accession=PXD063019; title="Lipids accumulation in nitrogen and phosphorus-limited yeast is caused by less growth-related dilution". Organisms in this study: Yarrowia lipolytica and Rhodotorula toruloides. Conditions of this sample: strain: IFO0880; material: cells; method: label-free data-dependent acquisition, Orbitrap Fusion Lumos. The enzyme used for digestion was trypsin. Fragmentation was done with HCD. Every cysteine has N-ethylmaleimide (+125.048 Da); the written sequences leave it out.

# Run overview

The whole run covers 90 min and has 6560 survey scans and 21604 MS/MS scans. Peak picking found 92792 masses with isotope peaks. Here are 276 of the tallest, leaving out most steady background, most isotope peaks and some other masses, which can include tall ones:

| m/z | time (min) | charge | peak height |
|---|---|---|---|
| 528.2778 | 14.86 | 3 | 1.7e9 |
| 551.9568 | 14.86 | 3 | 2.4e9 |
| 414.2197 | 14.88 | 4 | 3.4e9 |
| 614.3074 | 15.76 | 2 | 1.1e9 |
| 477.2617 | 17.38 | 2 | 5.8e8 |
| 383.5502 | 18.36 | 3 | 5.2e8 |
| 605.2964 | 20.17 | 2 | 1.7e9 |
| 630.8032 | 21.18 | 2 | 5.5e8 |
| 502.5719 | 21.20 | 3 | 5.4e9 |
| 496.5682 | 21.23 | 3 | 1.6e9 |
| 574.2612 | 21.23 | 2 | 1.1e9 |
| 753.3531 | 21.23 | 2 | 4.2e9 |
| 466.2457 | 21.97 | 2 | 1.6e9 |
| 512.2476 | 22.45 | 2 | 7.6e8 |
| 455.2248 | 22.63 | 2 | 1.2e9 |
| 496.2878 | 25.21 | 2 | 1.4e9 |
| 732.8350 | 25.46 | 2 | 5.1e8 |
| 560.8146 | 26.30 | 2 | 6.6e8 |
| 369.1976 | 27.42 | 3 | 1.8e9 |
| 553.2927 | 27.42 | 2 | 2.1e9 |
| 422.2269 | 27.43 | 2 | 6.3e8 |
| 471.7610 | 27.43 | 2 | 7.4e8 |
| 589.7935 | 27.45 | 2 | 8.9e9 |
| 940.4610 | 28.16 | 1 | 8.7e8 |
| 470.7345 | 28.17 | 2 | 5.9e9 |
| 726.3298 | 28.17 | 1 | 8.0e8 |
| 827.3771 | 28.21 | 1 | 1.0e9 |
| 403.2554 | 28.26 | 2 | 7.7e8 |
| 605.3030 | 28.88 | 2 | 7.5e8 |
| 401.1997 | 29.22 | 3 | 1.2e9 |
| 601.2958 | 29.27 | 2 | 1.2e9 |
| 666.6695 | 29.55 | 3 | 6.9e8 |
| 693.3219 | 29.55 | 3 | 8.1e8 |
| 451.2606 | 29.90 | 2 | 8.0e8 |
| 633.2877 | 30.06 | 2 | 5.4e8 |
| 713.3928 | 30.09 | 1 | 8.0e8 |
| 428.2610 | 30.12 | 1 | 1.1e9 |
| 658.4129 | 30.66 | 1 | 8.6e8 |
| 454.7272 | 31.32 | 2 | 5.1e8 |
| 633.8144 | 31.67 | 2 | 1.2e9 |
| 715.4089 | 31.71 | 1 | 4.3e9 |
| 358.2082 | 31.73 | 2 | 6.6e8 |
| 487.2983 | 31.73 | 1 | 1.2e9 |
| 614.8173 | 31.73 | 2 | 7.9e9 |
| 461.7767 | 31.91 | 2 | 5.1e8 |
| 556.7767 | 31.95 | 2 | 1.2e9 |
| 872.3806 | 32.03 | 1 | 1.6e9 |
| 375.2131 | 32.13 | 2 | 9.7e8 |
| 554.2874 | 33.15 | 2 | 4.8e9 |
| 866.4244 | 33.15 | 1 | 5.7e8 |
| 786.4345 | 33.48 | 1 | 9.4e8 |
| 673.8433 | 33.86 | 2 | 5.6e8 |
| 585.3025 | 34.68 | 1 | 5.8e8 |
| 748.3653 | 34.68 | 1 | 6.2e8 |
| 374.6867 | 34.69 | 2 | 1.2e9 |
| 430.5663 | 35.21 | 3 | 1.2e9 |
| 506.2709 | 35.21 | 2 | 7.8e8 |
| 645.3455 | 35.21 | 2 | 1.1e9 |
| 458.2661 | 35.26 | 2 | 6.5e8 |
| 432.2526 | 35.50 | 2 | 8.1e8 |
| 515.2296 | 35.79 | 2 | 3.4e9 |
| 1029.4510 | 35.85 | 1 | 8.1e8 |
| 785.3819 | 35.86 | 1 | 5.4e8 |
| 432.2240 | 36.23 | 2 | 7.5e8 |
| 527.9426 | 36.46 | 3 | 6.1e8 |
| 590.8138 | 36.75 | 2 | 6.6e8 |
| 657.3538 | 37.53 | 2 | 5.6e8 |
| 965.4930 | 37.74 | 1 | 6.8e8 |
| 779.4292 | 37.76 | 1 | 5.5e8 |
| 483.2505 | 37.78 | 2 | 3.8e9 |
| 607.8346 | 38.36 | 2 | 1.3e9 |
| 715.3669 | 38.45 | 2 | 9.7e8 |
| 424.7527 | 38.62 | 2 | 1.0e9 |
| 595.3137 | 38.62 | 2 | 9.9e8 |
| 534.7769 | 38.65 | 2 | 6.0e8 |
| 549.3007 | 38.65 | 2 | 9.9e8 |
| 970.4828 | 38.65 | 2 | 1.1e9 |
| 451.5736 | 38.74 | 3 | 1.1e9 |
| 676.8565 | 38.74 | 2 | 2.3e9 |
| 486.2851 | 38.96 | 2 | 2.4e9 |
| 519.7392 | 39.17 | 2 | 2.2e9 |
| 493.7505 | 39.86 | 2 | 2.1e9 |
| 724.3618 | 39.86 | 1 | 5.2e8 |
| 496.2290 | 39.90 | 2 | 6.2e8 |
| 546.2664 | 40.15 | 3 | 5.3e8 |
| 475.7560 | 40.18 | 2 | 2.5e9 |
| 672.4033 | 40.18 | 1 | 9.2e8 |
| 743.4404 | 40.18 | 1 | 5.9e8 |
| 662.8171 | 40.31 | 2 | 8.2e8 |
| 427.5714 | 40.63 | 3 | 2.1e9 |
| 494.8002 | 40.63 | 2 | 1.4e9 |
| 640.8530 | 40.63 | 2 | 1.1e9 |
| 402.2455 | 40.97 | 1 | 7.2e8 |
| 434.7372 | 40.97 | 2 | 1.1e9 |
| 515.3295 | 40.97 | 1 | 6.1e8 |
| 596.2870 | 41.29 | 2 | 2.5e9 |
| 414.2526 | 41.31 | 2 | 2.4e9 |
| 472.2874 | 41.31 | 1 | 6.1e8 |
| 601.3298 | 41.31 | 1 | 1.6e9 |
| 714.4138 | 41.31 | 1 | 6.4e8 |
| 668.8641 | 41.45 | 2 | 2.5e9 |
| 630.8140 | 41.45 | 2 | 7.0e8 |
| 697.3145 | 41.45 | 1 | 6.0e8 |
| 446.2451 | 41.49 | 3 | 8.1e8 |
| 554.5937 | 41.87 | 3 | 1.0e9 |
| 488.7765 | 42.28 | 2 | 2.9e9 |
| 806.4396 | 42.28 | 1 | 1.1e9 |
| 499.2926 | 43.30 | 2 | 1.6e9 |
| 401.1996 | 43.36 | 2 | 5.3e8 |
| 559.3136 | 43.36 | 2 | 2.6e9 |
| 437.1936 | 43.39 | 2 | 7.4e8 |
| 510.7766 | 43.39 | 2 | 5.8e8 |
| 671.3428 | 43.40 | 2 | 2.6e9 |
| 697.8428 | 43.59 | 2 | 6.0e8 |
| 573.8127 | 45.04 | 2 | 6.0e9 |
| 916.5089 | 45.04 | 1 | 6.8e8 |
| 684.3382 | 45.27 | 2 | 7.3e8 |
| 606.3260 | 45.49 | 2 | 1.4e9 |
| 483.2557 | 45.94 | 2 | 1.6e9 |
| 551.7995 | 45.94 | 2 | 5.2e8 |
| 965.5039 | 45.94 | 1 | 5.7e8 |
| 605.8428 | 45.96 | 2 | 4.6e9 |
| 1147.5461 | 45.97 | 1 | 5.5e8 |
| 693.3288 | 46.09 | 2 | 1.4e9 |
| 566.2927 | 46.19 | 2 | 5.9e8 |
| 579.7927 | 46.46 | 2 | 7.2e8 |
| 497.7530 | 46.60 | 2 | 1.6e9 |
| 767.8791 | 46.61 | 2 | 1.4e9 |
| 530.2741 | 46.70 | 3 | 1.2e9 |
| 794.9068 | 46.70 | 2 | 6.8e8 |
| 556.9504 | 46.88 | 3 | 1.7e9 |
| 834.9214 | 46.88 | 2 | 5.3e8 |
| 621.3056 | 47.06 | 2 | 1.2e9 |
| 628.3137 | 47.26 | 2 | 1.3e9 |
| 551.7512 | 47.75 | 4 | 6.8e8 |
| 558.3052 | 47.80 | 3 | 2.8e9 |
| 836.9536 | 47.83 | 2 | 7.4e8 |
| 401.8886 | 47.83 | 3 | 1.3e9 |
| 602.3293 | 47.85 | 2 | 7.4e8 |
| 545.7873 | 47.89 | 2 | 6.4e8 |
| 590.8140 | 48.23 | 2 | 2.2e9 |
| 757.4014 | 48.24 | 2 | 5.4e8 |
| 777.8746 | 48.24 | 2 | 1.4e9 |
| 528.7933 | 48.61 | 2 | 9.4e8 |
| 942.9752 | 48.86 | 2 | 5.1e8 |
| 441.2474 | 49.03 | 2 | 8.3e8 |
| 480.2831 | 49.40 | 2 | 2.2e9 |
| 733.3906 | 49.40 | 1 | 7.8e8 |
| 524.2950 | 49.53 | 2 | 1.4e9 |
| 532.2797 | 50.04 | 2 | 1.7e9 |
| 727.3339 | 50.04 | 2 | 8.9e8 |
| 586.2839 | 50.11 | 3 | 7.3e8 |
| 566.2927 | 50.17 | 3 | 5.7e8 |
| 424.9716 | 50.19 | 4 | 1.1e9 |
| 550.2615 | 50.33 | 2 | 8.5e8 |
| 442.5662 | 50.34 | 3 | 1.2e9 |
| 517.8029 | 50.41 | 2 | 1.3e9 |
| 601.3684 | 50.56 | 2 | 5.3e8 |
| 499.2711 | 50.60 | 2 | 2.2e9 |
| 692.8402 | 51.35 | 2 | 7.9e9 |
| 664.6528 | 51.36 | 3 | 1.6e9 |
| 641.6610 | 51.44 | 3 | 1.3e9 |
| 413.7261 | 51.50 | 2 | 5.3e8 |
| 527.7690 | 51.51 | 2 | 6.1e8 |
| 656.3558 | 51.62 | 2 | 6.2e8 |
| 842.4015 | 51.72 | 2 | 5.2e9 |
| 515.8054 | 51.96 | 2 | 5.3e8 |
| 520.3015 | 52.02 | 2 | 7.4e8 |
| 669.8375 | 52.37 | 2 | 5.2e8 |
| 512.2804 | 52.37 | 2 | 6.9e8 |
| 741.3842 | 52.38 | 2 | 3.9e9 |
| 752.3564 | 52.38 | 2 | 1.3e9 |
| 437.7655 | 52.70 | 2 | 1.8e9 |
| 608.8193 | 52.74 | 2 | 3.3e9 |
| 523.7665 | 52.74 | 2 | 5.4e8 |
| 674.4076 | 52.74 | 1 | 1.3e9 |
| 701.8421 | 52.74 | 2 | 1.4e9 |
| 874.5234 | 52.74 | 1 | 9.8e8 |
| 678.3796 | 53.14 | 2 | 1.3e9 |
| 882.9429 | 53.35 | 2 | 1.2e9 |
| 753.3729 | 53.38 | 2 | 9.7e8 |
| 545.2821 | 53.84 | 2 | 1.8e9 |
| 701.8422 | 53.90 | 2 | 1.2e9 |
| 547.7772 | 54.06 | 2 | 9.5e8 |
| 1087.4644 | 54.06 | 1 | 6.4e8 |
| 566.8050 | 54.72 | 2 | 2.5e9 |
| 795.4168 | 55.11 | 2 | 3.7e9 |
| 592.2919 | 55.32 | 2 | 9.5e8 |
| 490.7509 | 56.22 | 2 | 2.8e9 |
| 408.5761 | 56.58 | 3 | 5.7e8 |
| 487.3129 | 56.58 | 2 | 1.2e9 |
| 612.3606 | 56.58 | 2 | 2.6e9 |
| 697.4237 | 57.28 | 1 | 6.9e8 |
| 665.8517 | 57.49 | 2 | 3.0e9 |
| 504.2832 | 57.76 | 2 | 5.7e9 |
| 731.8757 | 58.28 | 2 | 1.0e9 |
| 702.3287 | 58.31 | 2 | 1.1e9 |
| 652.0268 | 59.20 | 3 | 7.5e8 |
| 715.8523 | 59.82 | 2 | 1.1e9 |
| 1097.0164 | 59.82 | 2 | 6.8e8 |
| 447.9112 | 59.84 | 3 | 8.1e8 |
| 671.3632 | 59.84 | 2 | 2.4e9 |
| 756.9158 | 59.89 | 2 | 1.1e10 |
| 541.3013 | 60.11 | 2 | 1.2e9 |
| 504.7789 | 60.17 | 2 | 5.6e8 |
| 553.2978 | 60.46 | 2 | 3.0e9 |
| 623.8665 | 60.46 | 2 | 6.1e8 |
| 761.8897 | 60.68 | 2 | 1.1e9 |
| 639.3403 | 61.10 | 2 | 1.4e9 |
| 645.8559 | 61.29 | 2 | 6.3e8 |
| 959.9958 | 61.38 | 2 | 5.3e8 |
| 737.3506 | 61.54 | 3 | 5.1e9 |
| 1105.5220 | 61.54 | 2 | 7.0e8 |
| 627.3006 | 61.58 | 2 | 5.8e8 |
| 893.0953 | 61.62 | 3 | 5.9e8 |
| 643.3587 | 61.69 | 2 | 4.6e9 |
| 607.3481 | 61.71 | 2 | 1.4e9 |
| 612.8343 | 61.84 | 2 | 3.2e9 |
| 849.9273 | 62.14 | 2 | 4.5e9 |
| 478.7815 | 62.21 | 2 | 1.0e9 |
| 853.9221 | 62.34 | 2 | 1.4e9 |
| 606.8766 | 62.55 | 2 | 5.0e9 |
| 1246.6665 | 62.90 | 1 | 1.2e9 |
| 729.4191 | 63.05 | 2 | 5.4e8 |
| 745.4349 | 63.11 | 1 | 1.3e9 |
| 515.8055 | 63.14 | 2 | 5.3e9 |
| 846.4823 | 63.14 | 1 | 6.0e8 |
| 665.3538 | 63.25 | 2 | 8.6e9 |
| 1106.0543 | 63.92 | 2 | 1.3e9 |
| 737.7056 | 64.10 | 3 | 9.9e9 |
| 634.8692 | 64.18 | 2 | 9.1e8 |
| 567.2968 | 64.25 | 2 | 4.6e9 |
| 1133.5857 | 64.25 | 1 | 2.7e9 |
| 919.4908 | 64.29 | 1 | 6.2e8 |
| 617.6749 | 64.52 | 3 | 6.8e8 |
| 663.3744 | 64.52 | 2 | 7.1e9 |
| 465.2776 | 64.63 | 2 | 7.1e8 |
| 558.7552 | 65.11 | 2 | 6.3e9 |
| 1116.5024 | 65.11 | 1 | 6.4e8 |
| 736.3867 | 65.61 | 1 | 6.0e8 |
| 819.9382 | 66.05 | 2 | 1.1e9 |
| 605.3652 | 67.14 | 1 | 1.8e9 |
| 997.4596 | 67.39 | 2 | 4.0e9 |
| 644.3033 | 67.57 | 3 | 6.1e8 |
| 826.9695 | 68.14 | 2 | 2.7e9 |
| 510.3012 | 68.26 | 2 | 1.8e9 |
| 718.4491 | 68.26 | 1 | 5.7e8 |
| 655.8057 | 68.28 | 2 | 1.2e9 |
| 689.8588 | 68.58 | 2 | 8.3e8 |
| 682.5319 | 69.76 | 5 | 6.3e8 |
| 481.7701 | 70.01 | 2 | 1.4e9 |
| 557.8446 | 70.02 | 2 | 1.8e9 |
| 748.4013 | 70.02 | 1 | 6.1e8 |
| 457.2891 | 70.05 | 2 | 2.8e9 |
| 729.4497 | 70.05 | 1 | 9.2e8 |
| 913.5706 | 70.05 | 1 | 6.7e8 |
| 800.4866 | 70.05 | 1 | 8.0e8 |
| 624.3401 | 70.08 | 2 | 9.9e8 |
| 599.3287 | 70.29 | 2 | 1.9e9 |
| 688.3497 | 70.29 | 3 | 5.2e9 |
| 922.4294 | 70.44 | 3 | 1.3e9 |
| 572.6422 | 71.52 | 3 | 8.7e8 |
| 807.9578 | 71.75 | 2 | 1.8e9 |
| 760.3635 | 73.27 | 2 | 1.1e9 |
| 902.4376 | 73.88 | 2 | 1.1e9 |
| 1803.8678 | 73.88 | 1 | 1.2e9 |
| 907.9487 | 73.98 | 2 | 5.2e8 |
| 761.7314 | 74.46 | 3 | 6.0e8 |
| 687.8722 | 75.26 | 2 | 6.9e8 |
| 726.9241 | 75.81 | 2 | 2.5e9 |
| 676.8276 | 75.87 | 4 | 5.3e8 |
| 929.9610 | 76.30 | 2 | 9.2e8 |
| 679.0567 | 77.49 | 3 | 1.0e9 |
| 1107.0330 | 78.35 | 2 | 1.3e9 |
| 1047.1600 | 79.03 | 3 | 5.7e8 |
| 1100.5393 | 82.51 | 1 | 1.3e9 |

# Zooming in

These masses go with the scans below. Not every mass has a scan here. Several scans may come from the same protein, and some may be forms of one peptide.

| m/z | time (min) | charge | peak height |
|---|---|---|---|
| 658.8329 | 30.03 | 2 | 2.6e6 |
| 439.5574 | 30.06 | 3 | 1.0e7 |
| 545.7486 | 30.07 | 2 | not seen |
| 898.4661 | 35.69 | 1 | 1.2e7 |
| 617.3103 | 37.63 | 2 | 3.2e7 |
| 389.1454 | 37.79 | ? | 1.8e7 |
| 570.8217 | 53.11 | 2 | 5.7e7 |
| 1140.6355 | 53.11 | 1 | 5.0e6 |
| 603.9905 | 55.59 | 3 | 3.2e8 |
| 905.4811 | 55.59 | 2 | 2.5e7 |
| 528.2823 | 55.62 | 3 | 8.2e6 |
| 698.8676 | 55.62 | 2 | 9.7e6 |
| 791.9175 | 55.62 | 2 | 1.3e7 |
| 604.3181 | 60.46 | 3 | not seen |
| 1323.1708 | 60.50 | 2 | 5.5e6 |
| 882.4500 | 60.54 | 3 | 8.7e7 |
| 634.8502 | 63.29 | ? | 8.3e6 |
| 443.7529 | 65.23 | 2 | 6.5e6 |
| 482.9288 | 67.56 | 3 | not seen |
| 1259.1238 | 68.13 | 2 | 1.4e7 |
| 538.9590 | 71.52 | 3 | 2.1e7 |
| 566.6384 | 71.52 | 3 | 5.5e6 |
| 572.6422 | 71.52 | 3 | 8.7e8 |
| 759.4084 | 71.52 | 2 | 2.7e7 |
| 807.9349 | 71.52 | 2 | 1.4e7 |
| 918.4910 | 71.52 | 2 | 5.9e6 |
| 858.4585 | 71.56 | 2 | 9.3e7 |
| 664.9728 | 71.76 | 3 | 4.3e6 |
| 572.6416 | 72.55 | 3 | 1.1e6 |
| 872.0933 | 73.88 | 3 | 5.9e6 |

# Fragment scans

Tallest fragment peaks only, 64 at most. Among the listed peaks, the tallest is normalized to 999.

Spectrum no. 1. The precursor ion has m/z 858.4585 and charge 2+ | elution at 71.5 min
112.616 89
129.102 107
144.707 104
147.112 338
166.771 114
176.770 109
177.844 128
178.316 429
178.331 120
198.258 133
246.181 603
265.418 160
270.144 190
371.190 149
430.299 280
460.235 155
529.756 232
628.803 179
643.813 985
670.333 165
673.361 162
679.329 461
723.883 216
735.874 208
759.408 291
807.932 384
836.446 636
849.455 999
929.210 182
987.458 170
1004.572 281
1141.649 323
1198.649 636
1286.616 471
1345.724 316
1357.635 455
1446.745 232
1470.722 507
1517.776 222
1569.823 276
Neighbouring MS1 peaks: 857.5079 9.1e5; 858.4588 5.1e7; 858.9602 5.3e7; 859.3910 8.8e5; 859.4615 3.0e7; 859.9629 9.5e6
Leading candidate: TPATFGHFQALDAIVK
Conf.: confident, 99%
Ion assignments:
  129.102 y1-H2O
  147.112 y1
  246.181 y2
  270.144 b3
  371.190 b4
  430.299 y4
  529.756 b10(2+)
  643.813 b12(2+)
  670.333 b13-H2O(2+)
  673.361 y12(2+)
  679.329 b13(2+)
  723.883 y13(2+)
  735.874 b14(2+)
  759.408 y14(2+)
  807.932 y15(2+)
  849.455 precursor-H2O(2+)
  987.458 b9
  1004.572 y9
  1141.649 y10
  1198.649 y11
  1286.616 b12
  1345.724 y12
  1357.635 b13
  1446.745 y13
  1470.722 b14
  1569.823 b15

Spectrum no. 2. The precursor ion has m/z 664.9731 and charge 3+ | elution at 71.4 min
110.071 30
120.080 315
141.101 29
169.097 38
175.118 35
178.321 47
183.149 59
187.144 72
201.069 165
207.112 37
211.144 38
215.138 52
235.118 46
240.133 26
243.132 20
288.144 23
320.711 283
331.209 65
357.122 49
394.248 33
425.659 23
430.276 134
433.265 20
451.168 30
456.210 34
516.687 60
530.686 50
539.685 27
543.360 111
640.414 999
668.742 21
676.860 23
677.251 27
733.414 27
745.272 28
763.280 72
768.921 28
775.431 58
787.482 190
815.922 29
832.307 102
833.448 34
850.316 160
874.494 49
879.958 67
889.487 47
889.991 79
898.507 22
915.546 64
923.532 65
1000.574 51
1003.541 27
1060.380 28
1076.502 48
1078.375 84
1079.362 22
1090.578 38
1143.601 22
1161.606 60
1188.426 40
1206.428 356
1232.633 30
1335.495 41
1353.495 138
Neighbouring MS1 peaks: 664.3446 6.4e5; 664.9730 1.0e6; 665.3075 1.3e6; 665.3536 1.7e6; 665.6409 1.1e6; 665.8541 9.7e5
Leading candidate: HPANCDSCQFPIVGVR
Conf.: confident, 99%
Ion assignments:
  110.071 imm(H)
  120.080 imm(F)
  141.101 internal-PA-CO
  169.097 internal-PA
  175.118 y1
  183.149 internal-PI-CO
  211.144 internal-PI
  235.118 b2
  288.144 b3-H2O
  320.711 y6(2+)
  331.209 y3
  357.122 internal-CQ
  394.248 y7(2+)
  425.659 b7(2+)
  430.276 y4
  530.686 b8-H2O(2+)
  539.685 b8(2+)
  543.360 y5
  640.414 y6
  668.742 b10-NH3(2+)
  677.251 b10(2+)
  745.272 b6-H2O
  763.280 b6
  787.482 y7
  832.307 b7-H2O
  850.316 b7
  898.507 y8-NH3
  915.546 y8
  1078.375 b8
  1143.601 y9
  1188.426 b9-H2O
  1206.428 b9
  1335.495 b10-H2O
  1353.495 b10

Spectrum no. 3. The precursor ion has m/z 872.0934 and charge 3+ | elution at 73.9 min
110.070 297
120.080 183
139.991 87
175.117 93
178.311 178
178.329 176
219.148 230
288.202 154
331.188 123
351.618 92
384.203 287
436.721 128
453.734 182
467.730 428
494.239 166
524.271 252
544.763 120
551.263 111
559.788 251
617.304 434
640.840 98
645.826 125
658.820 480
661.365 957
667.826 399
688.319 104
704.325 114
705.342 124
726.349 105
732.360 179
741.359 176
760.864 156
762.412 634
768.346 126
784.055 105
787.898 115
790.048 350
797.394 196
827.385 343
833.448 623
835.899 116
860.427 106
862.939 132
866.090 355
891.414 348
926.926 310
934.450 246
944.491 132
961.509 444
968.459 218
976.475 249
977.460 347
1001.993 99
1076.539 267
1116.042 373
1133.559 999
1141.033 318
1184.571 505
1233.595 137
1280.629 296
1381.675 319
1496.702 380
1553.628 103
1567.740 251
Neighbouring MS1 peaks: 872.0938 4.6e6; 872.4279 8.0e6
Leading candidate: FVHDLNAHLADTFGDQATPFELR
Conf.: confident, 99%
Ion assignments:
  110.070 imm(H)
  120.080 imm(F)
  175.117 y1
  219.148 a2
  288.202 y2
  331.188 y5(2+)
  384.203 b3
  467.730 b8(2+)
  524.271 b9(2+)
  559.788 b10(2+)
  617.304 b11(2+)
  658.820 b12-H2O(2+)
  661.365 y5
  667.826 b12(2+)
  726.349 b6
  732.360 b13-H2O(2+)
  741.359 b13(2+)
  760.864 b14-H2O(2+)
  762.412 y6
  790.048 y21(3+)
  797.394 b7
  827.385 b15(2+)
  833.448 y7
  866.090 precursor-H2O(3+)
  891.414 b16(2+)
  926.926 b17(2+)
  934.450 b8
  944.491 y8-NH3
  961.509 y8
  968.459 b18-H2O(2+)
  977.460 b18(2+)
  1001.993 y18(2+)
  1076.539 y9
  1116.042 y20(2+)
  1133.559 y10
  1184.571 y21(2+)
  1233.595 b11
  1280.629 y11
  1381.675 y12
  1496.702 y13
  1567.740 y14

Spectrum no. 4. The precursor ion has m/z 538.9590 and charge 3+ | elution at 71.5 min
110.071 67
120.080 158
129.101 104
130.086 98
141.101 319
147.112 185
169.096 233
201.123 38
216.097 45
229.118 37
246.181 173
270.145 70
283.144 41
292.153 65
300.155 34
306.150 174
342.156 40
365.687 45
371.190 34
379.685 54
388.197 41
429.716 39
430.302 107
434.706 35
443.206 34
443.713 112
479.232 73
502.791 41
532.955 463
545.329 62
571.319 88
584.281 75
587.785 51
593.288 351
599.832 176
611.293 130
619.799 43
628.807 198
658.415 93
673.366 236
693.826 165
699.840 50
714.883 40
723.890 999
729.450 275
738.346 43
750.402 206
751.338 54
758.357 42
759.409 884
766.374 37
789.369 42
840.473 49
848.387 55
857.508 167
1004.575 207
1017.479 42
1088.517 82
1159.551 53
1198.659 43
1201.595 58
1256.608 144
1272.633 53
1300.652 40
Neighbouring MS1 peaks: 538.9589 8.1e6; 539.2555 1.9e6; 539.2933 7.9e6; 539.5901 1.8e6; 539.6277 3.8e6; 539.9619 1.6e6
Relative to scan 1, this peptide measures about 101.05 Da lighter. Recurring here: scan 1's y1, y2, y4, y9, y11, y12(2+), y13(2+) and y14(2+). Moved by the same mass, divided by the ion's charge: that scan's b3 to 169.096 (b2 here), b4 to 270.145 (b3 here), b10(2+) to 479.232 (b9(2+) here), b12(2+) to 593.288 (b11(2+) here), b13 to 1256.608 (b12 here).
Leading candidate: PATFGHFQALDAIVK
Conf.: confident, 99%
Ion assignments:
  110.071 imm(H)
  120.080 imm(F)
  129.101 y1-H2O
  130.086 y1-NH3
  141.101 a2
  147.112 y1
  169.096 b2
  201.123 internal-LD-CO
  229.118 internal-LD
  246.181 y2
  270.145 b3
  300.155 internal-ALD
  306.150 b6(2+)
  342.156 internal-FGH
  371.190 internal-ALDA
  379.685 b7(2+)
  430.302 y4
  434.706 b8-H2O(2+)
  443.206 internal-TFGH
  443.713 b8(2+)
  479.232 b9(2+)
  502.791 y9(2+)
  532.955 precursor-H2O(3+)
  545.329 y5
  571.319 y10(2+)
  584.281 b11-H2O(2+)
  593.288 b11(2+)
  599.832 y11(2+)
  611.293 b6
  619.799 b12-H2O(2+)
  628.807 b12(2+)
  658.415 y6
  673.366 y12(2+)
  714.883 y13-H2O(2+)
  723.890 y13(2+)
  729.450 y7
  750.402 y14-H2O(2+)
  758.357 b7
  759.409 y14(2+)
  857.508 y8
  1004.575 y9
  1198.659 y11
  1256.608 b12

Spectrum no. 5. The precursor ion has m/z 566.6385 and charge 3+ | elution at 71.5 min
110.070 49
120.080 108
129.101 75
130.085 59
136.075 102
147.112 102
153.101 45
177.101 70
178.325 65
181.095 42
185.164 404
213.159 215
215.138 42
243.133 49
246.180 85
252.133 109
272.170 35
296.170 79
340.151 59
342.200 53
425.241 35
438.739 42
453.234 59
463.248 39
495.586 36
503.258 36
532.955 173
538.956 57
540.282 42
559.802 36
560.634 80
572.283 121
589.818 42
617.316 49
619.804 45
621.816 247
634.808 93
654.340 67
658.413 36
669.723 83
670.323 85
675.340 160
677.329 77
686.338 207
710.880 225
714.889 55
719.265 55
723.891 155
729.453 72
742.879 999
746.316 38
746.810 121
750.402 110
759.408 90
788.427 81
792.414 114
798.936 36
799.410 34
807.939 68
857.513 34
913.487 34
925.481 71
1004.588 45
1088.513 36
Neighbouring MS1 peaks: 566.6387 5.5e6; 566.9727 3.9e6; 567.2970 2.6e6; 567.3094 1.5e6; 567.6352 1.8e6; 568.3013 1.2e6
Compared with scan 1, the neutral mass is about 18.01 Da lighter. The peaks in common include scan 1's y1, y2, y9, y13(2+), y14(2+) and y15(2+). Moved by the same mass, divided by the ion's charge: that scan's b3 to 252.133, b12(2+) to 634.808, b13(2+) to 670.323.
Leading candidate: T[-18.0106]PATFGHFQALDAIVK
Conf.: probable, 90%
Ion assignments:
  110.070 imm(H)
  120.080 imm(F)
  129.101 y1-H2O
  130.085 y1-NH3
  147.112 y1
  153.101 a2
  181.095 b2
  246.180 y2
  252.133 b3
  538.956 y15(3+)
  560.634 precursor-H2O(3+)
  634.808 b12(2+)
  658.413 y6
  670.323 b13(2+)
  714.889 y13-H2O(2+)
  723.891 y13(2+)
  729.453 y7
  750.402 y14-H2O(2+)
  759.408 y14(2+)
  798.936 y15-H2O(2+)
  799.410 y15-NH3(2+)
  807.939 y15(2+)
  857.513 y8
  1004.588 y9

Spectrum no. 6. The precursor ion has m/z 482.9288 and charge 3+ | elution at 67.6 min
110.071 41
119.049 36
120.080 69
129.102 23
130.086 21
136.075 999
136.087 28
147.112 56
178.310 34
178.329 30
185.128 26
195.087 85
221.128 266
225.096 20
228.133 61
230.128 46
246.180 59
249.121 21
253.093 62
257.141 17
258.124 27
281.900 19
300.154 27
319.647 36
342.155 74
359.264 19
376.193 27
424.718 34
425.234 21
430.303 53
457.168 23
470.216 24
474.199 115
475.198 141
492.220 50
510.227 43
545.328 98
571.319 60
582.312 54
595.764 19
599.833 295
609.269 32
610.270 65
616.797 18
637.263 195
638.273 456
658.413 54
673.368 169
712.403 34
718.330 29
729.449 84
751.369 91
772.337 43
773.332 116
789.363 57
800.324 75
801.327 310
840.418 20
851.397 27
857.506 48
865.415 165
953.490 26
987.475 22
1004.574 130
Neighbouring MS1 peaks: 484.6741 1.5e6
Compared with scan 4, the neutral mass is about 168.09 Da lighter. The peaks in common include scan 4's y5, y6, y7, y8, y9, y10(2+), y11(2+) and y12(2+).
Leading candidate: TFGHFQALDAIVK
Conf.: confident, 99%
Ion assignments:
  110.071 imm(H)
  120.080 imm(F)
  129.102 y1-H2O
  130.086 y1-NH3
  147.112 y1
  221.128 a2
  246.180 y2
  249.121 b2
  300.154 internal-ALD
  342.155 internal-FGH
  359.264 y3
  430.303 y4
  470.216 internal-GHFQ
  545.328 y5
  571.319 y10(2+)
  599.833 y11(2+)
  658.413 y6
  673.368 y12(2+)
  718.330 b6
  729.449 y7
  772.337 b7-NH3
  789.363 b7
  857.506 y8
  1004.574 y9

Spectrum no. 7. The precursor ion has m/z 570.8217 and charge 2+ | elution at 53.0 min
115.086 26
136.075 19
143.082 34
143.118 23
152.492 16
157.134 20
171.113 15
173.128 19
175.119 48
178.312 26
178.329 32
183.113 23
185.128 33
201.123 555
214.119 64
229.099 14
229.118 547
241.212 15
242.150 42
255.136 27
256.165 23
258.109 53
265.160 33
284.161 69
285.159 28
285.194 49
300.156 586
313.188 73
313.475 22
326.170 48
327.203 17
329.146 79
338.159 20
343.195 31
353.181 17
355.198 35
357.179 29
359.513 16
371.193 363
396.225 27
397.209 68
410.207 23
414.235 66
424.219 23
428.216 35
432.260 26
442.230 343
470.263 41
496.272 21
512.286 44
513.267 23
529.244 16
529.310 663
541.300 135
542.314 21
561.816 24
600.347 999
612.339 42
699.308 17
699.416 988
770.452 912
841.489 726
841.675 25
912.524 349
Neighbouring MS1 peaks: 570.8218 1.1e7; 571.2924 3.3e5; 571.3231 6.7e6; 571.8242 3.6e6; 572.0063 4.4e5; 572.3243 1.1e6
Leading candidate: DLAAAVAPSGIR
Conf.: confident, 99%
Ion assignments:
  115.086 internal-AA-CO
  143.082 internal-AA
  143.118 internal-AV-CO
  157.134 internal-LA-CO
  171.113 internal-AV
  175.119 y1
  185.128 internal-LA
  201.123 a2
  214.119 internal-AAA
  229.118 b2
  242.150 internal-AAV
  256.165 internal-LAA
  300.156 b3
  313.188 internal-AAAV
  327.203 internal-LAAA
  343.195 a4
  353.181 b4-H2O
  355.198 internal-VAPS
  371.193 b4
  414.235 a5
  424.219 b5-H2O
  432.260 y4
  442.230 b5
  512.286 y5-NH3
  529.310 y5
  541.300 b6
  561.816 precursor-H2O(2+)
  600.347 y6
  612.339 b7
  699.416 y7
  770.452 y8
  841.489 y9
  912.524 y10

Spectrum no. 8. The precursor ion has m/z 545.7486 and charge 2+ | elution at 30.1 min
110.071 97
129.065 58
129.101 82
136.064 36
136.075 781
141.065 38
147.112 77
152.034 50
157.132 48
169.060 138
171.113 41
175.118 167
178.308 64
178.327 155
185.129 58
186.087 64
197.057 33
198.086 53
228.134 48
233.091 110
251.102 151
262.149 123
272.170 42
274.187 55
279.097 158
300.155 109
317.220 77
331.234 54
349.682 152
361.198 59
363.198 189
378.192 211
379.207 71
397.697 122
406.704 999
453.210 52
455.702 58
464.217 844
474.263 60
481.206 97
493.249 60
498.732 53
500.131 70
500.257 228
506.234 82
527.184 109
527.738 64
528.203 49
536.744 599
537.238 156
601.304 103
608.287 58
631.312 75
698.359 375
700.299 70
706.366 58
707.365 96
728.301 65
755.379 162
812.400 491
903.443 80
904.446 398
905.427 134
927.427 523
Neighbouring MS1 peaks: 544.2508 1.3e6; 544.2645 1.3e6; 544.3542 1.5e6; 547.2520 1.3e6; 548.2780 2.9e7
Leading candidate: YDGGPTHTSR
Conf.: confident, 99%
Ion assignments:
  110.071 imm(H)
  136.075 imm(Y)
  175.118 y1
  251.102 a2
  262.149 y2
  279.097 b2
  349.682 y6(2+)
  363.198 y3
  378.192 y7(2+)
  397.697 y8-H2O(2+)
  406.704 y8(2+)
  455.702 y9-NH3(2+)
  464.217 y9(2+)
  500.257 y4
  536.744 precursor-H2O(2+)
  537.238 precursor-NH3(2+)
  601.304 y5
  698.359 y6
  700.299 a7
  728.301 b7
  755.379 y7
  812.400 y8
  927.427 y9

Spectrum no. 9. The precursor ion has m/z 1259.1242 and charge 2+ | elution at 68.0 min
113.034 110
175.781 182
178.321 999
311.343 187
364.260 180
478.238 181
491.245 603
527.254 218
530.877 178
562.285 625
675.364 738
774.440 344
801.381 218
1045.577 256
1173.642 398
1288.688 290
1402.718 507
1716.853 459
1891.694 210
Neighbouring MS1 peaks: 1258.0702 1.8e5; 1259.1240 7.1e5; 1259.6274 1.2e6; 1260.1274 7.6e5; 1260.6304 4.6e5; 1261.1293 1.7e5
Leading candidate: DGTVTAANASNLNDGASALVLASQEK
Conf.: probable, 90%
Ion assignments:
  491.245 y4
  527.254 b6-H2O
  562.285 y5
  675.364 y6
  774.440 y7
  801.381 b9
  1045.577 y10
  1173.642 y12
  1288.688 y13
  1402.718 y14
  1716.853 y17

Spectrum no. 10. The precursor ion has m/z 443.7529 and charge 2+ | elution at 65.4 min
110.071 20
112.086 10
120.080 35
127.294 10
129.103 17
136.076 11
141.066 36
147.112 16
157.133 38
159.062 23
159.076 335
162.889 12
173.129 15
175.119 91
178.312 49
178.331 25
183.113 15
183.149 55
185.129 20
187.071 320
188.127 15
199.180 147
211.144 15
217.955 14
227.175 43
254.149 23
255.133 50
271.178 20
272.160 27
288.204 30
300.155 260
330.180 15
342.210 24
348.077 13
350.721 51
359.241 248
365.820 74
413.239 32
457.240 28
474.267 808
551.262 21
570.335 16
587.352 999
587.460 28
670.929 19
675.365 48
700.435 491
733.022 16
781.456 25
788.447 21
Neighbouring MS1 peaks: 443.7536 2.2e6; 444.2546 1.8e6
Leading candidate: DALLDALR
Conf.: confident, 99%
Ion assignments:
  112.086 imm(R-NH3)
  157.133 internal-AL-CO
  159.076 a2
  175.119 y1
  185.129 internal-AL
  187.071 b2
  199.180 internal-LL-CO
  227.175 internal-LL
  271.178 y2-NH3
  272.160 a3
  288.204 y2
  300.155 b3
  342.210 y3-NH3
  350.721 y6(2+)
  359.241 y3
  413.239 b4
  457.240 y4-NH3
  474.267 y4
  587.352 y5
  700.435 y6

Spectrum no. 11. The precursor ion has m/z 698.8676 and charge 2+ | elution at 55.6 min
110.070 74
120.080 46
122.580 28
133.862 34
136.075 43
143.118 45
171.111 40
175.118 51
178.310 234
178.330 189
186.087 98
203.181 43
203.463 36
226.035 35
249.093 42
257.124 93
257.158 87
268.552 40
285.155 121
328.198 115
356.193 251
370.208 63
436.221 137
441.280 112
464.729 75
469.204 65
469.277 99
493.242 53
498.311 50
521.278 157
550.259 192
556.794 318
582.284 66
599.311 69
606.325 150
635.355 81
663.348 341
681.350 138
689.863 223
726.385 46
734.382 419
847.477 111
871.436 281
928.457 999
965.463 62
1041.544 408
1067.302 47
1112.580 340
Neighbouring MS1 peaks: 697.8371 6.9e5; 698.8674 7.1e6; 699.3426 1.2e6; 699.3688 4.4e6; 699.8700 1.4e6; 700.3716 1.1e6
Leading candidate: GGAVALGHALGSSGSR
Conf.: confident, 99%
Ion assignments:
  110.070 imm(H)
  143.118 internal-AV-CO
  171.111 internal-AV
  175.118 y1
  186.087 b3
  257.158 a4
  285.155 b4
  328.198 a5
  356.193 b5
  436.221 y9(2+)
  441.280 a6
  464.729 y10(2+)
  469.277 b6
  493.242 y5
  521.278 y11(2+)
  550.259 y6
  556.794 y12(2+)
  606.325 y13(2+)
  663.348 b8
  689.863 precursor-H2O(2+)
  734.382 b9
  847.477 b10
  871.436 y9
  928.457 y10
  1041.544 y11
  1112.580 y12

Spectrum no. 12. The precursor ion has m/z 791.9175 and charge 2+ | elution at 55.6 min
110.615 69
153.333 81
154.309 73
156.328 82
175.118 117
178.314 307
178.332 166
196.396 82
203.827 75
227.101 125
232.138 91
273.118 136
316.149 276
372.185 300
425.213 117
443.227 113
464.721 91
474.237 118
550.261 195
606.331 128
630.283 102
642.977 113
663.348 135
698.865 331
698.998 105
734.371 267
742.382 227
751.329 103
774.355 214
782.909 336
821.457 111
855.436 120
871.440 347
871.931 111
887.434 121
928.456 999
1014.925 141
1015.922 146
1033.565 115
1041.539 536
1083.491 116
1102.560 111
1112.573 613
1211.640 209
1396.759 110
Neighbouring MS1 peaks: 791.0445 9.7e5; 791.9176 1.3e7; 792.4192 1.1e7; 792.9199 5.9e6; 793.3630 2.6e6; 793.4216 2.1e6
Relative to scan 11, this peptide measures about 186.10 Da heavier. The two peak together, so the shorter may have broken off the longer in the ion source. Shared peaks include that scan's y1, y6, y9, y10, y11, y12 and y13(2+). Shifted by that mass: that scan's b3 to 372.185 (b5 here), b10 to 1033.565 (b12 here).
Leading candidate: VSGGAVALGHALGSSGSR
Conf.: confident, 99%
Ion assignments:
  175.118 y1
  273.118 internal-SGGA
  372.185 b5
  550.261 y6
  606.331 y13(2+)
  663.348 y7
  698.865 y16(2+)
  734.371 y8
  742.382 y17(2+)
  782.909 precursor-H2O(2+)
  871.440 y9
  928.456 y10
  1033.565 b12
  1041.539 y11
  1112.573 y12
  1211.640 y13

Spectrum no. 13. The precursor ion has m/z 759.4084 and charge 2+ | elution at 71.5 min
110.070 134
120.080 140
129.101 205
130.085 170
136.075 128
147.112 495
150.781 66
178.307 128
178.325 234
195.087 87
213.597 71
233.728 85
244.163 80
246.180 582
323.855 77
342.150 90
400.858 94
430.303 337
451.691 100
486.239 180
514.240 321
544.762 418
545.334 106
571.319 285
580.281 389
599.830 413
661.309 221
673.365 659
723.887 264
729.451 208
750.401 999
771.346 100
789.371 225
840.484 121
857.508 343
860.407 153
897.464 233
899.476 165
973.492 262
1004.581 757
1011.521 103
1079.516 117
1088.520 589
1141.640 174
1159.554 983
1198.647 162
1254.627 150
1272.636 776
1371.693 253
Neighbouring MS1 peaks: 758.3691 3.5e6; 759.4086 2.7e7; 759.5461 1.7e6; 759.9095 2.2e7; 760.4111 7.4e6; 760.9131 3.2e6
Relative to scan 6, the neutral mass is about 71.04 Da heavier. Shared peaks include that scan's y4, y5, y7, y8, y9, y10(2+), y11(2+) and y12(2+). Shifted by that mass: scan 6's b6 to 789.371 (b7 here), b7 to 860.407 (b8 here).
Leading candidate: ATFGHFQALDAIVK
Conf.: confident, 99%
Ion assignments:
  110.070 imm(H)
  120.080 imm(F)
  129.101 y1-H2O
  130.085 y1-NH3
  147.112 y1
  195.087 internal-GH
  246.180 y2
  430.303 y4
  514.240 b5
  544.762 b10(2+)
  545.334 y5
  571.319 y10(2+)
  580.281 b11(2+)
  599.830 y11(2+)
  661.309 b6
  673.365 y12(2+)
  723.887 y13(2+)
  729.451 y7
  750.401 precursor-H2O(2+)
  771.346 b7-H2O
  789.371 b7
  840.484 y8-NH3
  857.508 y8
  860.407 b8
  973.492 b9
  1004.581 y9
  1088.520 b10
  1141.640 y10
  1159.554 b11
  1198.647 y11
  1254.627 b12-H2O
  1272.636 b12
  1371.693 b13

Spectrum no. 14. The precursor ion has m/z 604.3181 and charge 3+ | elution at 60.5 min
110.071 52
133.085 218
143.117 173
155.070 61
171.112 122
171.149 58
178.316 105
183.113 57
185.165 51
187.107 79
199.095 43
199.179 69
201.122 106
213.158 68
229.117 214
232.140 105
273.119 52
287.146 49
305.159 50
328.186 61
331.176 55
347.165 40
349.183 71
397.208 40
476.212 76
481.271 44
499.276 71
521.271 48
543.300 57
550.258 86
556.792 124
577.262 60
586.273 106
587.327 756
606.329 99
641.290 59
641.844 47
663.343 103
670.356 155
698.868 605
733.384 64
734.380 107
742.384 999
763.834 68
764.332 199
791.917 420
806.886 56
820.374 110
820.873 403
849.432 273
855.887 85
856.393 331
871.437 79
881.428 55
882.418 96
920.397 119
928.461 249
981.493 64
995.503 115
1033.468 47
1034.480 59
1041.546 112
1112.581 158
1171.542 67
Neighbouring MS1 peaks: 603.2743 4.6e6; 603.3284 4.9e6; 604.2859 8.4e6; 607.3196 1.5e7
Relative to scan 12, the neutral mass is about 228.11 Da heavier. Recurring here: that scan's y8, y9, y10, y11, y12, y13(2+), y16(2+) and y17(2+).
Leading candidate: LN[+0.9840]VSGGAVALGHALGSSGSR
Conf.: confident, 99%
Ion assignments:
  110.071 imm(H)
  143.117 internal-AV-CO
  171.112 internal-AV
  187.107 internal-VS
  201.122 a2
  229.117 b2
  273.119 internal-SGGA
  328.186 b3
  397.208 b4-H2O
  476.212 y5-NH3
  521.271 y11(2+)
  550.258 y6
  556.792 y12(2+)
  606.329 y13(2+)
  641.844 y14(2+)
  663.343 y7
  670.356 y15(2+)
  698.868 y16(2+)
  733.384 y17-H2O(2+)
  734.380 y8
  742.384 y17(2+)
  791.917 y18(2+)
  849.432 y19(2+)
  871.437 y9
  928.461 y10
  1041.546 y11
  1112.581 y12

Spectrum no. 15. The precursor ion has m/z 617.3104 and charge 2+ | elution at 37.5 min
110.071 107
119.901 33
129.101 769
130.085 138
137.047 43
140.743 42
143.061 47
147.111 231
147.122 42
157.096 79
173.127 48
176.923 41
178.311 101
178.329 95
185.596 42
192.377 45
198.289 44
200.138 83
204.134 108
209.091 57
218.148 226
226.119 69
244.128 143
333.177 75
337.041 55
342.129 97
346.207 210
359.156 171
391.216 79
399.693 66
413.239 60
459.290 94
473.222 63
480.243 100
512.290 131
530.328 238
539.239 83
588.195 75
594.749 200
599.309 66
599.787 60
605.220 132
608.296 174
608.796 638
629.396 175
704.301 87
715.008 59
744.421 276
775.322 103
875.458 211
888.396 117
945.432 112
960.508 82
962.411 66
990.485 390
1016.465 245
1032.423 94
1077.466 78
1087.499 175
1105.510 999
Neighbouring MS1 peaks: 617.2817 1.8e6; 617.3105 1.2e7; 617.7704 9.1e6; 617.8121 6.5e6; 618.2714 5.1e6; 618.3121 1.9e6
Leading candidate: KDDMDVALGAAK
Conf.: confident, 99%
Ion assignments:
  129.101 y1-H2O
  130.085 y1-NH3
  147.111 y1
  200.138 y2-H2O
  218.148 y2
  226.119 b2-H2O
  244.128 b2
  342.129 b3-NH3
  346.207 y4
  359.156 b3
  459.290 y5
  473.222 b9(2+)
  530.328 y6
  588.195 b5-NH3
  605.220 b5
  608.296 precursor-H2O(2+)
  608.796 precursor-NH3(2+)
  629.396 y7
  704.301 b6
  744.421 y8
  775.322 b7
  875.458 y9
  888.396 b8
  945.432 b9
  990.485 y10
  1016.465 b10
  1087.499 b11
  1105.510 y11

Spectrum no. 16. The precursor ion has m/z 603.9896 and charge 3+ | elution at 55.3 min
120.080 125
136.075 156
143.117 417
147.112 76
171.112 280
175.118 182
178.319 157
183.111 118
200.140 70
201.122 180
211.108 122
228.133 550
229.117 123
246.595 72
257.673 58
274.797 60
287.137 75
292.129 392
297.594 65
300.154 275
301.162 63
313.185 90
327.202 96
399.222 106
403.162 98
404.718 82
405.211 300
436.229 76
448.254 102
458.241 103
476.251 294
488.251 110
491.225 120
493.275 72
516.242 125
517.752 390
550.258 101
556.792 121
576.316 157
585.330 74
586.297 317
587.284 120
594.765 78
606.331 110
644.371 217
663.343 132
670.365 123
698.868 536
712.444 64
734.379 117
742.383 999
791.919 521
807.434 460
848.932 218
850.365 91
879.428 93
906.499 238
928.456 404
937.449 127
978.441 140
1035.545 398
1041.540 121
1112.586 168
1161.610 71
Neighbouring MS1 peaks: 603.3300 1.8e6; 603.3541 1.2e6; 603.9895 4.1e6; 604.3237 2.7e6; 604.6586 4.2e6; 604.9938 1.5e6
Compared with scan 14, the neutral mass is about 0.99 Da lighter. Recurring here: that scan's y11, y12, y12(2+), y13(2+), y15(2+), y16(2+), y17(2+) and y18(2+). Moved by the same mass, divided by the ion's charge: that scan's b2 to 228.133, b3 to 327.202, y19(2+) to 848.932.
Leading candidate: LNVSGGAVALGHALGSSGSR
Conf.: confident, 99%
Ion assignments:
  175.118 y1
  200.140 a2
  211.108 b2-NH3
  228.133 b2
  301.162 y3-H2O
  327.202 b3
  436.229 y9(2+)
  550.258 y6
  556.792 y12(2+)
  606.331 y13(2+)
  663.343 y7
  670.365 y15(2+)
  698.868 y16(2+)
  734.379 y8
  742.383 y17(2+)
  791.919 y18(2+)
  848.932 y19(2+)
  928.456 y10
  1041.540 y11
  1112.586 y12
Probably co-isolated: AVEVYEQLVR, charge 2, m/z 603.33; its peaks: b2 171.112, b3 300.154, b4 399.222, y5 644.371, y6 807.434, y7 906.499, y8 1035.545

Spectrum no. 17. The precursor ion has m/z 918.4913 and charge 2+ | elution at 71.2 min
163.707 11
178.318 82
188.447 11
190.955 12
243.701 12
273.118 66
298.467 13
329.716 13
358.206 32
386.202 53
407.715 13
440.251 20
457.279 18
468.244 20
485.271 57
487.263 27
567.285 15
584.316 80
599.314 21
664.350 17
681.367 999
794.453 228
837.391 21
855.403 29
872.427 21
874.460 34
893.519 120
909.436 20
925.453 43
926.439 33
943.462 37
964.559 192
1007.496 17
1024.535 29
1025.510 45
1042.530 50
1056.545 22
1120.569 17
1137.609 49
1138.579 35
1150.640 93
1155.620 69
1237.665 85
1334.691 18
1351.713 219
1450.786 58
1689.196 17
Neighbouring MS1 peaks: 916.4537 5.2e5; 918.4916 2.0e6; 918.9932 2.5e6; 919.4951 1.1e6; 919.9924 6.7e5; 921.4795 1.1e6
Leading candidate: TGNLVNSWAVLPPPSQR
Conf.: confident, 99%
Ion assignments:
  273.118 b3
  358.206 a4
  386.202 b4
  457.279 a5
  468.244 b5-NH3
  485.271 b5
  487.263 y4
  567.285 y5-NH3
  584.316 y5
  599.314 b6
  664.350 y6-NH3
  681.367 y6
  794.453 y7
  855.403 b8-NH3
  872.427 b8
  893.519 y8
  925.453 b9-H2O
  926.439 b9-NH3
  943.462 b9
  964.559 y9
  1025.510 b10-NH3
  1042.530 b10
  1137.609 b11-H2O
  1138.579 b11-NH3
  1150.640 y10
  1155.620 b11
  1237.665 y11
  1334.691 y12-NH3
  1351.713 y12
  1450.786 y13

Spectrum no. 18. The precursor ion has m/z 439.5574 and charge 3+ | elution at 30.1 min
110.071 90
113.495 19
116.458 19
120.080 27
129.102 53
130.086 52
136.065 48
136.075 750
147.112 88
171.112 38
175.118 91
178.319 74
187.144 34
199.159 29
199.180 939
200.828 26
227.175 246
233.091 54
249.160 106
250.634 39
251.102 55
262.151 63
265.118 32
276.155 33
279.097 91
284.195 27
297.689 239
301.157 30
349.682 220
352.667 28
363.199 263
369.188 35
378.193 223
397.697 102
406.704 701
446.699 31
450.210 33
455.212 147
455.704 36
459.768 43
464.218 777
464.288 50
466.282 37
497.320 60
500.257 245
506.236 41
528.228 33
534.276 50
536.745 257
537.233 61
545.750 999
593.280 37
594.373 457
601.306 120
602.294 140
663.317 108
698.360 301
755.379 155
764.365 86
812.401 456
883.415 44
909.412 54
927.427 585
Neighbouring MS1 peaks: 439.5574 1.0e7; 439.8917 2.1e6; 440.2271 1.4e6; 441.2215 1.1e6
Compared with scan 8, the neutral mass is about 226.17 Da heavier. Recurring here: that scan's y6, y6(2+), y7, y7(2+), y8, y8(2+), y9 and y9(2+).
Leading candidate: LLYDGGPTHTSR
Conf.: confident, 99%
Ion assignments:
  110.071 imm(H)
  136.075 imm(Y)
  175.118 y1
  199.180 a2
  227.175 b2
  250.634 y4(2+)
  251.102 internal-YD-CO
  262.151 y2
  279.097 internal-YD
  301.157 y5(2+)
  349.682 y6(2+)
  363.199 y3
  369.188 y7-H2O(2+)
  378.193 y7(2+)
  397.697 y8-H2O(2+)
  406.704 y8(2+)
  455.212 y9-H2O(2+)
  455.704 y9-NH3(2+)
  464.218 y9(2+)
  500.257 y4
  536.745 y10-H2O(2+)
  537.233 y10-NH3(2+)
  545.750 y10(2+)
  601.306 y5
  602.294 y11(2+)
  698.360 y6
  755.379 y7
  812.401 y8
  909.412 y9-H2O
  927.427 y9

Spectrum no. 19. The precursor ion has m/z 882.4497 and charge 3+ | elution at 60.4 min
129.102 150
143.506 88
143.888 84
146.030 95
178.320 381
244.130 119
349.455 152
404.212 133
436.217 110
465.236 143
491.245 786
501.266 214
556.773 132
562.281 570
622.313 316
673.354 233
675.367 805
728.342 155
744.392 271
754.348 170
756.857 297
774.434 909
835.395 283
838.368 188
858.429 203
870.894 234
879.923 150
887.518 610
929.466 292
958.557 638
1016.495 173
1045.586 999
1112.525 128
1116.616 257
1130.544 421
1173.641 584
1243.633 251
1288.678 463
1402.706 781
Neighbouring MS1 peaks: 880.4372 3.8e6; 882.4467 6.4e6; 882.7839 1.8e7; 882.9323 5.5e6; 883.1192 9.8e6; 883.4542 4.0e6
Compared with scan 9, the neutral mass is about 128.09 Da heavier. The peaks in common include scan 9's y4, y5, y6, y7, y10, y12, y13 and y14. Moved by the same mass: scan 9's b9 to 929.466 (b10 here).
Leading candidate: KDGTVTAANASNLNDGASALVLASQEK
Conf.: confident, 99%
Ion assignments:
  129.102 y1-H2O
  244.130 b2
  404.212 y3
  465.236 b10(2+)
  491.245 y4
  501.266 b5
  556.773 b12-H2O(2+)
  562.281 y5
  622.313 b13(2+)
  673.354 b7
  675.367 y6
  728.342 b15-NH3(2+)
  744.392 b8
  756.857 b16-NH3(2+)
  774.434 y7
  835.395 b18-H2O(2+)
  858.429 b9
  870.894 b19-H2O(2+)
  879.923 b19(2+)
  887.518 y8
  929.466 b10
  958.557 y9
  1016.495 b11
  1045.586 y10
  1112.525 b12-H2O
  1116.616 y11
  1130.544 b12
  1173.641 y12
  1243.633 b13
  1288.678 y13
  1402.706 y14

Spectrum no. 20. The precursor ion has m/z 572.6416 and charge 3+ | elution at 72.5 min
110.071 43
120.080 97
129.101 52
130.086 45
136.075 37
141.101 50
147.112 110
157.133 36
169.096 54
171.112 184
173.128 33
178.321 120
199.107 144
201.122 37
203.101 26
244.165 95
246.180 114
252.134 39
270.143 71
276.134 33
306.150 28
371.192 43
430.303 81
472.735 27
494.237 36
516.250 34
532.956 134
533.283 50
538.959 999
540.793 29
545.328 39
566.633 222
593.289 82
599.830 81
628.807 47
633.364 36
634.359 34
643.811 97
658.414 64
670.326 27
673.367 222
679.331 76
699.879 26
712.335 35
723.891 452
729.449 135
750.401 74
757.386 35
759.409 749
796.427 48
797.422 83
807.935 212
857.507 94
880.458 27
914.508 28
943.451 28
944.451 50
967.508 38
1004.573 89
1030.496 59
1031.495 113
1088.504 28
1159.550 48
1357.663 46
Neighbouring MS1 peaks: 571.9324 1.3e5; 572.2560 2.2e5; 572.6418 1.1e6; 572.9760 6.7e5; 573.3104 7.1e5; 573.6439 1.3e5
The same neutral mass as scan 1, in a different charge state. Shared peaks include scan 1's y1, y2, y4, y9, y12(2+), y13(2+), y14(2+) and y15(2+).
Leading candidate: TPATFGHFQALDAIVK
Conf.: confident, 99%
Ion assignments:
  110.071 imm(H)
  120.080 imm(F)
  129.101 y1-H2O
  130.086 y1-NH3
  141.101 internal-PA-CO
  147.112 y1
  169.096 internal-PA
  171.112 a2
  199.107 b2
  246.180 y2
  252.134 b3-H2O
  270.143 b3
  276.134 internal-FQ
  371.192 b4
  430.303 y4
  494.237 b9(2+)
  538.959 y15(3+)
  545.328 y5
  566.633 precursor-H2O(3+)
  599.830 y11(2+)
  643.811 b12(2+)
  658.414 y6
  670.326 b13-H2O(2+)
  673.367 y12(2+)
  679.331 b13(2+)
  712.335 b7
  723.891 y13(2+)
  729.449 y7
  750.401 y14-H2O(2+)
  759.409 y14(2+)
  807.935 y15(2+)
  857.507 y8
  1004.573 y9
  1357.663 b13

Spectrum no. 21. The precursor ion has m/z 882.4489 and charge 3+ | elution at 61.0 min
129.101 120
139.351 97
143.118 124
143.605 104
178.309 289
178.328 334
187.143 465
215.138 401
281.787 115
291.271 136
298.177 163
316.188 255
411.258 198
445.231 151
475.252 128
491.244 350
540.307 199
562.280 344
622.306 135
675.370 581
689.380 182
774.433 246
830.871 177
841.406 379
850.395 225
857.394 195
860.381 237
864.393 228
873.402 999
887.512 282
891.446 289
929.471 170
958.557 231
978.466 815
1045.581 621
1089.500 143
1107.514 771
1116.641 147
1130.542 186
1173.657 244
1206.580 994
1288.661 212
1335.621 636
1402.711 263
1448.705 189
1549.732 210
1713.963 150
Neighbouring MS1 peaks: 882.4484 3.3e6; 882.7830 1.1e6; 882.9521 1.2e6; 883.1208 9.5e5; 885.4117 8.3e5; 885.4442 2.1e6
The same precursor as scan 19. Shared peaks include scan 19's y7, y8, y9, y10, y11, y12, y13 and y14.
Leading candidate: KDGTVTAANASNLNDGASALVLASQEK
Conf.: confident, 99%
Ion assignments:
  129.101 y1-H2O
  491.244 y4
  562.280 y5
  622.306 b13(2+)
  675.370 y6
  774.433 y7
  841.406 b9-NH3
  887.512 y8
  929.471 b10
  958.557 y9
  1045.581 y10
  1116.641 y11
  1130.542 b12
  1173.657 y12
  1288.661 y13
  1402.711 y14

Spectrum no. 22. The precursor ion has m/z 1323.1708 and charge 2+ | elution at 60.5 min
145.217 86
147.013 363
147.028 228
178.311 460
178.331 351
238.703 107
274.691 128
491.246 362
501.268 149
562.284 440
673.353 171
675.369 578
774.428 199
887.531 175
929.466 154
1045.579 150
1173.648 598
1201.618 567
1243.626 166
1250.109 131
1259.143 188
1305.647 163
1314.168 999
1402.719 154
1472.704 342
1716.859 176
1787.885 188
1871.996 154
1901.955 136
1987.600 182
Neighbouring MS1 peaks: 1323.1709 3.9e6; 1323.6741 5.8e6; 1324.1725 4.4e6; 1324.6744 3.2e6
Same neutral mass as scan 19, at another charge and at about the same time. Recurring here: that scan's y4, y5, y6, y7, y8, y10, y12 and y14.
Leading candidate: KDGTVTAANASNLNDGASALVLASQEK
Conf.: confident, 99%
Ion assignments:
  491.246 y4
  501.268 b5
  562.284 y5
  673.353 b7
  675.369 y6
  774.428 y7
  887.531 y8
  929.466 b10
  1045.579 y10
  1173.648 y12
  1201.618 y25(2+)
  1243.626 b13
  1250.109 b26(2+)
  1259.143 y26(2+)
  1314.168 precursor-H2O(2+)
  1402.719 y14
  1472.704 b15
  1716.859 y17
  1787.885 y18
  1901.955 y19

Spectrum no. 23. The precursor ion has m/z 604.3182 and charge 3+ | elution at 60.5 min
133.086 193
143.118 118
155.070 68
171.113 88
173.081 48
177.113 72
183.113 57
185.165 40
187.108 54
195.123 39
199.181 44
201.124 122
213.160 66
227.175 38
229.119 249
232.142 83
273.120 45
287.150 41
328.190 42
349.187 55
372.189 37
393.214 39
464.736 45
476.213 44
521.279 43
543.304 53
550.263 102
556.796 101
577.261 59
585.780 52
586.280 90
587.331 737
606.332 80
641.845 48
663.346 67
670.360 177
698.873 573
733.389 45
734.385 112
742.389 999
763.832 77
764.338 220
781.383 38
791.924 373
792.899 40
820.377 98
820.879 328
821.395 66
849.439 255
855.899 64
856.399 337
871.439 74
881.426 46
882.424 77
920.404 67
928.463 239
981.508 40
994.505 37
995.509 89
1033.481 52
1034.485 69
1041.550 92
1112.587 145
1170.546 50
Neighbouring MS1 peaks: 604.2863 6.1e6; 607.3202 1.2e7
Same precursor as scan 14 and at about the same time. Shared peaks include that scan's y12(2+), y13(2+), y14(2+), y15(2+), y16(2+), y17(2+), y18(2+) and y19(2+).
Leading candidate: LN[+0.9840]VSGGAVALGHALGSSGSR
Conf.: confident, 99%
Ion assignments:
  143.118 internal-AV-CO
  171.113 internal-AV
  187.108 internal-VS
  201.124 a2
  229.119 b2
  273.120 internal-SGGA
  328.190 b3
  464.736 y10(2+)
  476.213 y5-NH3
  521.279 y11(2+)
  550.263 y6
  556.796 y12(2+)
  606.332 y13(2+)
  641.845 y14(2+)
  663.346 y7
  670.360 y15(2+)
  698.873 y16(2+)
  733.389 y17-H2O(2+)
  734.385 y8
  742.389 y17(2+)
  791.924 y18(2+)
  849.439 y19(2+)
  871.439 y9
  928.463 y10
  1041.550 y11
  1112.587 y12

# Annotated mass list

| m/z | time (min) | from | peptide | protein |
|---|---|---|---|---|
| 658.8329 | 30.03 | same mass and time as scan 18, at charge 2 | LLYDGGPTHTSR | ZZ-type domain-containing protein (A0A0K3CMQ8) |
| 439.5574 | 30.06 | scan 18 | LLYDGGPTHTSR | ZZ-type domain-containing protein (A0A0K3CMQ8) |
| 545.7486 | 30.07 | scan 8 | YDGGPTHTSR | ZZ-type domain-containing protein (A0A0K3CMQ8) |
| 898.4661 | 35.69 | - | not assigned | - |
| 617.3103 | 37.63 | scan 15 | KDDMDVALGAAK | BY PROTMAP: gi|342321065|gb|EGU13003.1| Proteophosphoglycan ppg4 [Rhodotorula glutinis ATCC 204091] (A0A0K3CJ11) |
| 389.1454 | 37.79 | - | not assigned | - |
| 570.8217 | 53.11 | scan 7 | DLAAAVAPSGIR | BY PROTMAP: gi|342321065|gb|EGU13003.1| Proteophosphoglycan ppg4 [Rhodotorula glutinis ATCC 204091] (A0A0K3CJ11) |
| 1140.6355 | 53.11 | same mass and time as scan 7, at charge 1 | DLAAAVAPSGIR | BY PROTMAP: gi|342321065|gb|EGU13003.1| Proteophosphoglycan ppg4 [Rhodotorula glutinis ATCC 204091] (A0A0K3CJ11) |
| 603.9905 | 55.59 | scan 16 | LNVSGGAVALGHALGSSGSR | acetyl-CoA C-acetyltransferase (A0A2T0AI07) |
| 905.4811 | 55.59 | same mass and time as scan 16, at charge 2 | LNVSGGAVALGHALGSSGSR | acetyl-CoA C-acetyltransferase (A0A2T0AI07) |
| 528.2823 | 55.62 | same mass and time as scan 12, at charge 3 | VSGGAVALGHALGSSGSR | acetyl-CoA C-acetyltransferase (A0A2T0AI07) |
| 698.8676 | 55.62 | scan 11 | GGAVALGHALGSSGSR | acetyl-CoA C-acetyltransferase (A0A2T0AI07) |
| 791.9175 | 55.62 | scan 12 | VSGGAVALGHALGSSGSR | acetyl-CoA C-acetyltransferase (A0A2T0AI07) |
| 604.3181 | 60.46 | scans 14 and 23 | LN[+0.9840]VSGGAVALGHALGSSGSR | acetyl-CoA C-acetyltransferase (A0A2T0AI07) |
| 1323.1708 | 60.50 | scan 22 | KDGTVTAANASNLNDGASALVLASQEK | acetyl-CoA C-acetyltransferase (A0A2T0AI07) |
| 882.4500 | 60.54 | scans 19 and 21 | KDGTVTAANASNLNDGASALVLASQEK | acetyl-CoA C-acetyltransferase (A0A2T0AI07) |
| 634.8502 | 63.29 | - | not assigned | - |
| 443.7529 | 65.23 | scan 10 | DALLDALR | BY PROTMAP: gi|342321065|gb|EGU13003.1| Proteophosphoglycan ppg4 [Rhodotorula glutinis ATCC 204091] (A0A0K3CJ11) |
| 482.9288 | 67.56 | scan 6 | TFGHFQALDAIVK | acetyl-CoA C-acetyltransferase (A0A2T0AI07) |
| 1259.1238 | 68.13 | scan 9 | DGTVTAANASNLNDGASALVLASQEK | acetyl-CoA C-acetyltransferase (A0A2T0AI07) |
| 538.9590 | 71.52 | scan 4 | PATFGHFQALDAIVK | acetyl-CoA C-acetyltransferase (A0A2T0AI07) |
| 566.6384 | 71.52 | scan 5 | T[-18.0106]PATFGHFQALDAIVK | acetyl-CoA C-acetyltransferase (A0A2T0AI07) |
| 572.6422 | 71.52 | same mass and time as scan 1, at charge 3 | TPATFGHFQALDAIVK | acetyl-CoA C-acetyltransferase (A0A2T0AI07) |
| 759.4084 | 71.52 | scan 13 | ATFGHFQALDAIVK | acetyl-CoA C-acetyltransferase (A0A2T0AI07) |
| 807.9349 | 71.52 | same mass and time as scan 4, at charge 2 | PATFGHFQALDAIVK | acetyl-CoA C-acetyltransferase (A0A2T0AI07) |
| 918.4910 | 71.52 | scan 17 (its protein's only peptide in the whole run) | TGNLVNSWAVLPPPSQR | UDP-N-acetylglucosamine--dolichyl-phosphate N-acetylglucosaminephosphotransferase (A0A0K3CUM9) (rests on one peptide) |
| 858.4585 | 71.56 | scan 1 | TPATFGHFQALDAIVK | acetyl-CoA C-acetyltransferase (A0A2T0AI07) |
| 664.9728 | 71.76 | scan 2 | HPANCDSCQFPIVGVR | ZZ-type domain-containing protein (A0A0K3CMQ8) |
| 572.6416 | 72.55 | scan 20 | TPATFGHFQALDAIVK | acetyl-CoA C-acetyltransferase (A0A2T0AI07) |
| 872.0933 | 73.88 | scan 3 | FVHDLNAHLADTFGDQATPFELR | ZZ-type domain-containing protein (A0A0K3CMQ8) |

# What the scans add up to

- Scans 1, 4, 5, 6, 9, 11, 12, 13, 14, 16, 19, 20, 21, 22 and 23: 9 peptides of acetyl-CoA C-acetyltransferase (AAT19DRAFT_8678, A0A2T0AI07). These scans cover residues 195-210, 301-327 and 401-420 of its 454 residues.
- Scans 2, 3, 8 and 18: 4 peptides of ZZ-type domain-containing protein (FGENESH: predicted gene_8.162, A0A0K3CMQ8). These scans cover residues 10-21, 207-229 and 346-361 of its 888 residues.
- Scans 7, 10 and 15: 3 peptides of BY PROTMAP: gi|342321065|gb|EGU13003.1| Proteophosphoglycan ppg4 [Rhodotorula glutinis ATCC 204091] (FGENESH: predicted gene_5.587, A0A0K3CJ11). These scans cover residues 344-355, 444-455 and 2157-2164 of its 2510 residues.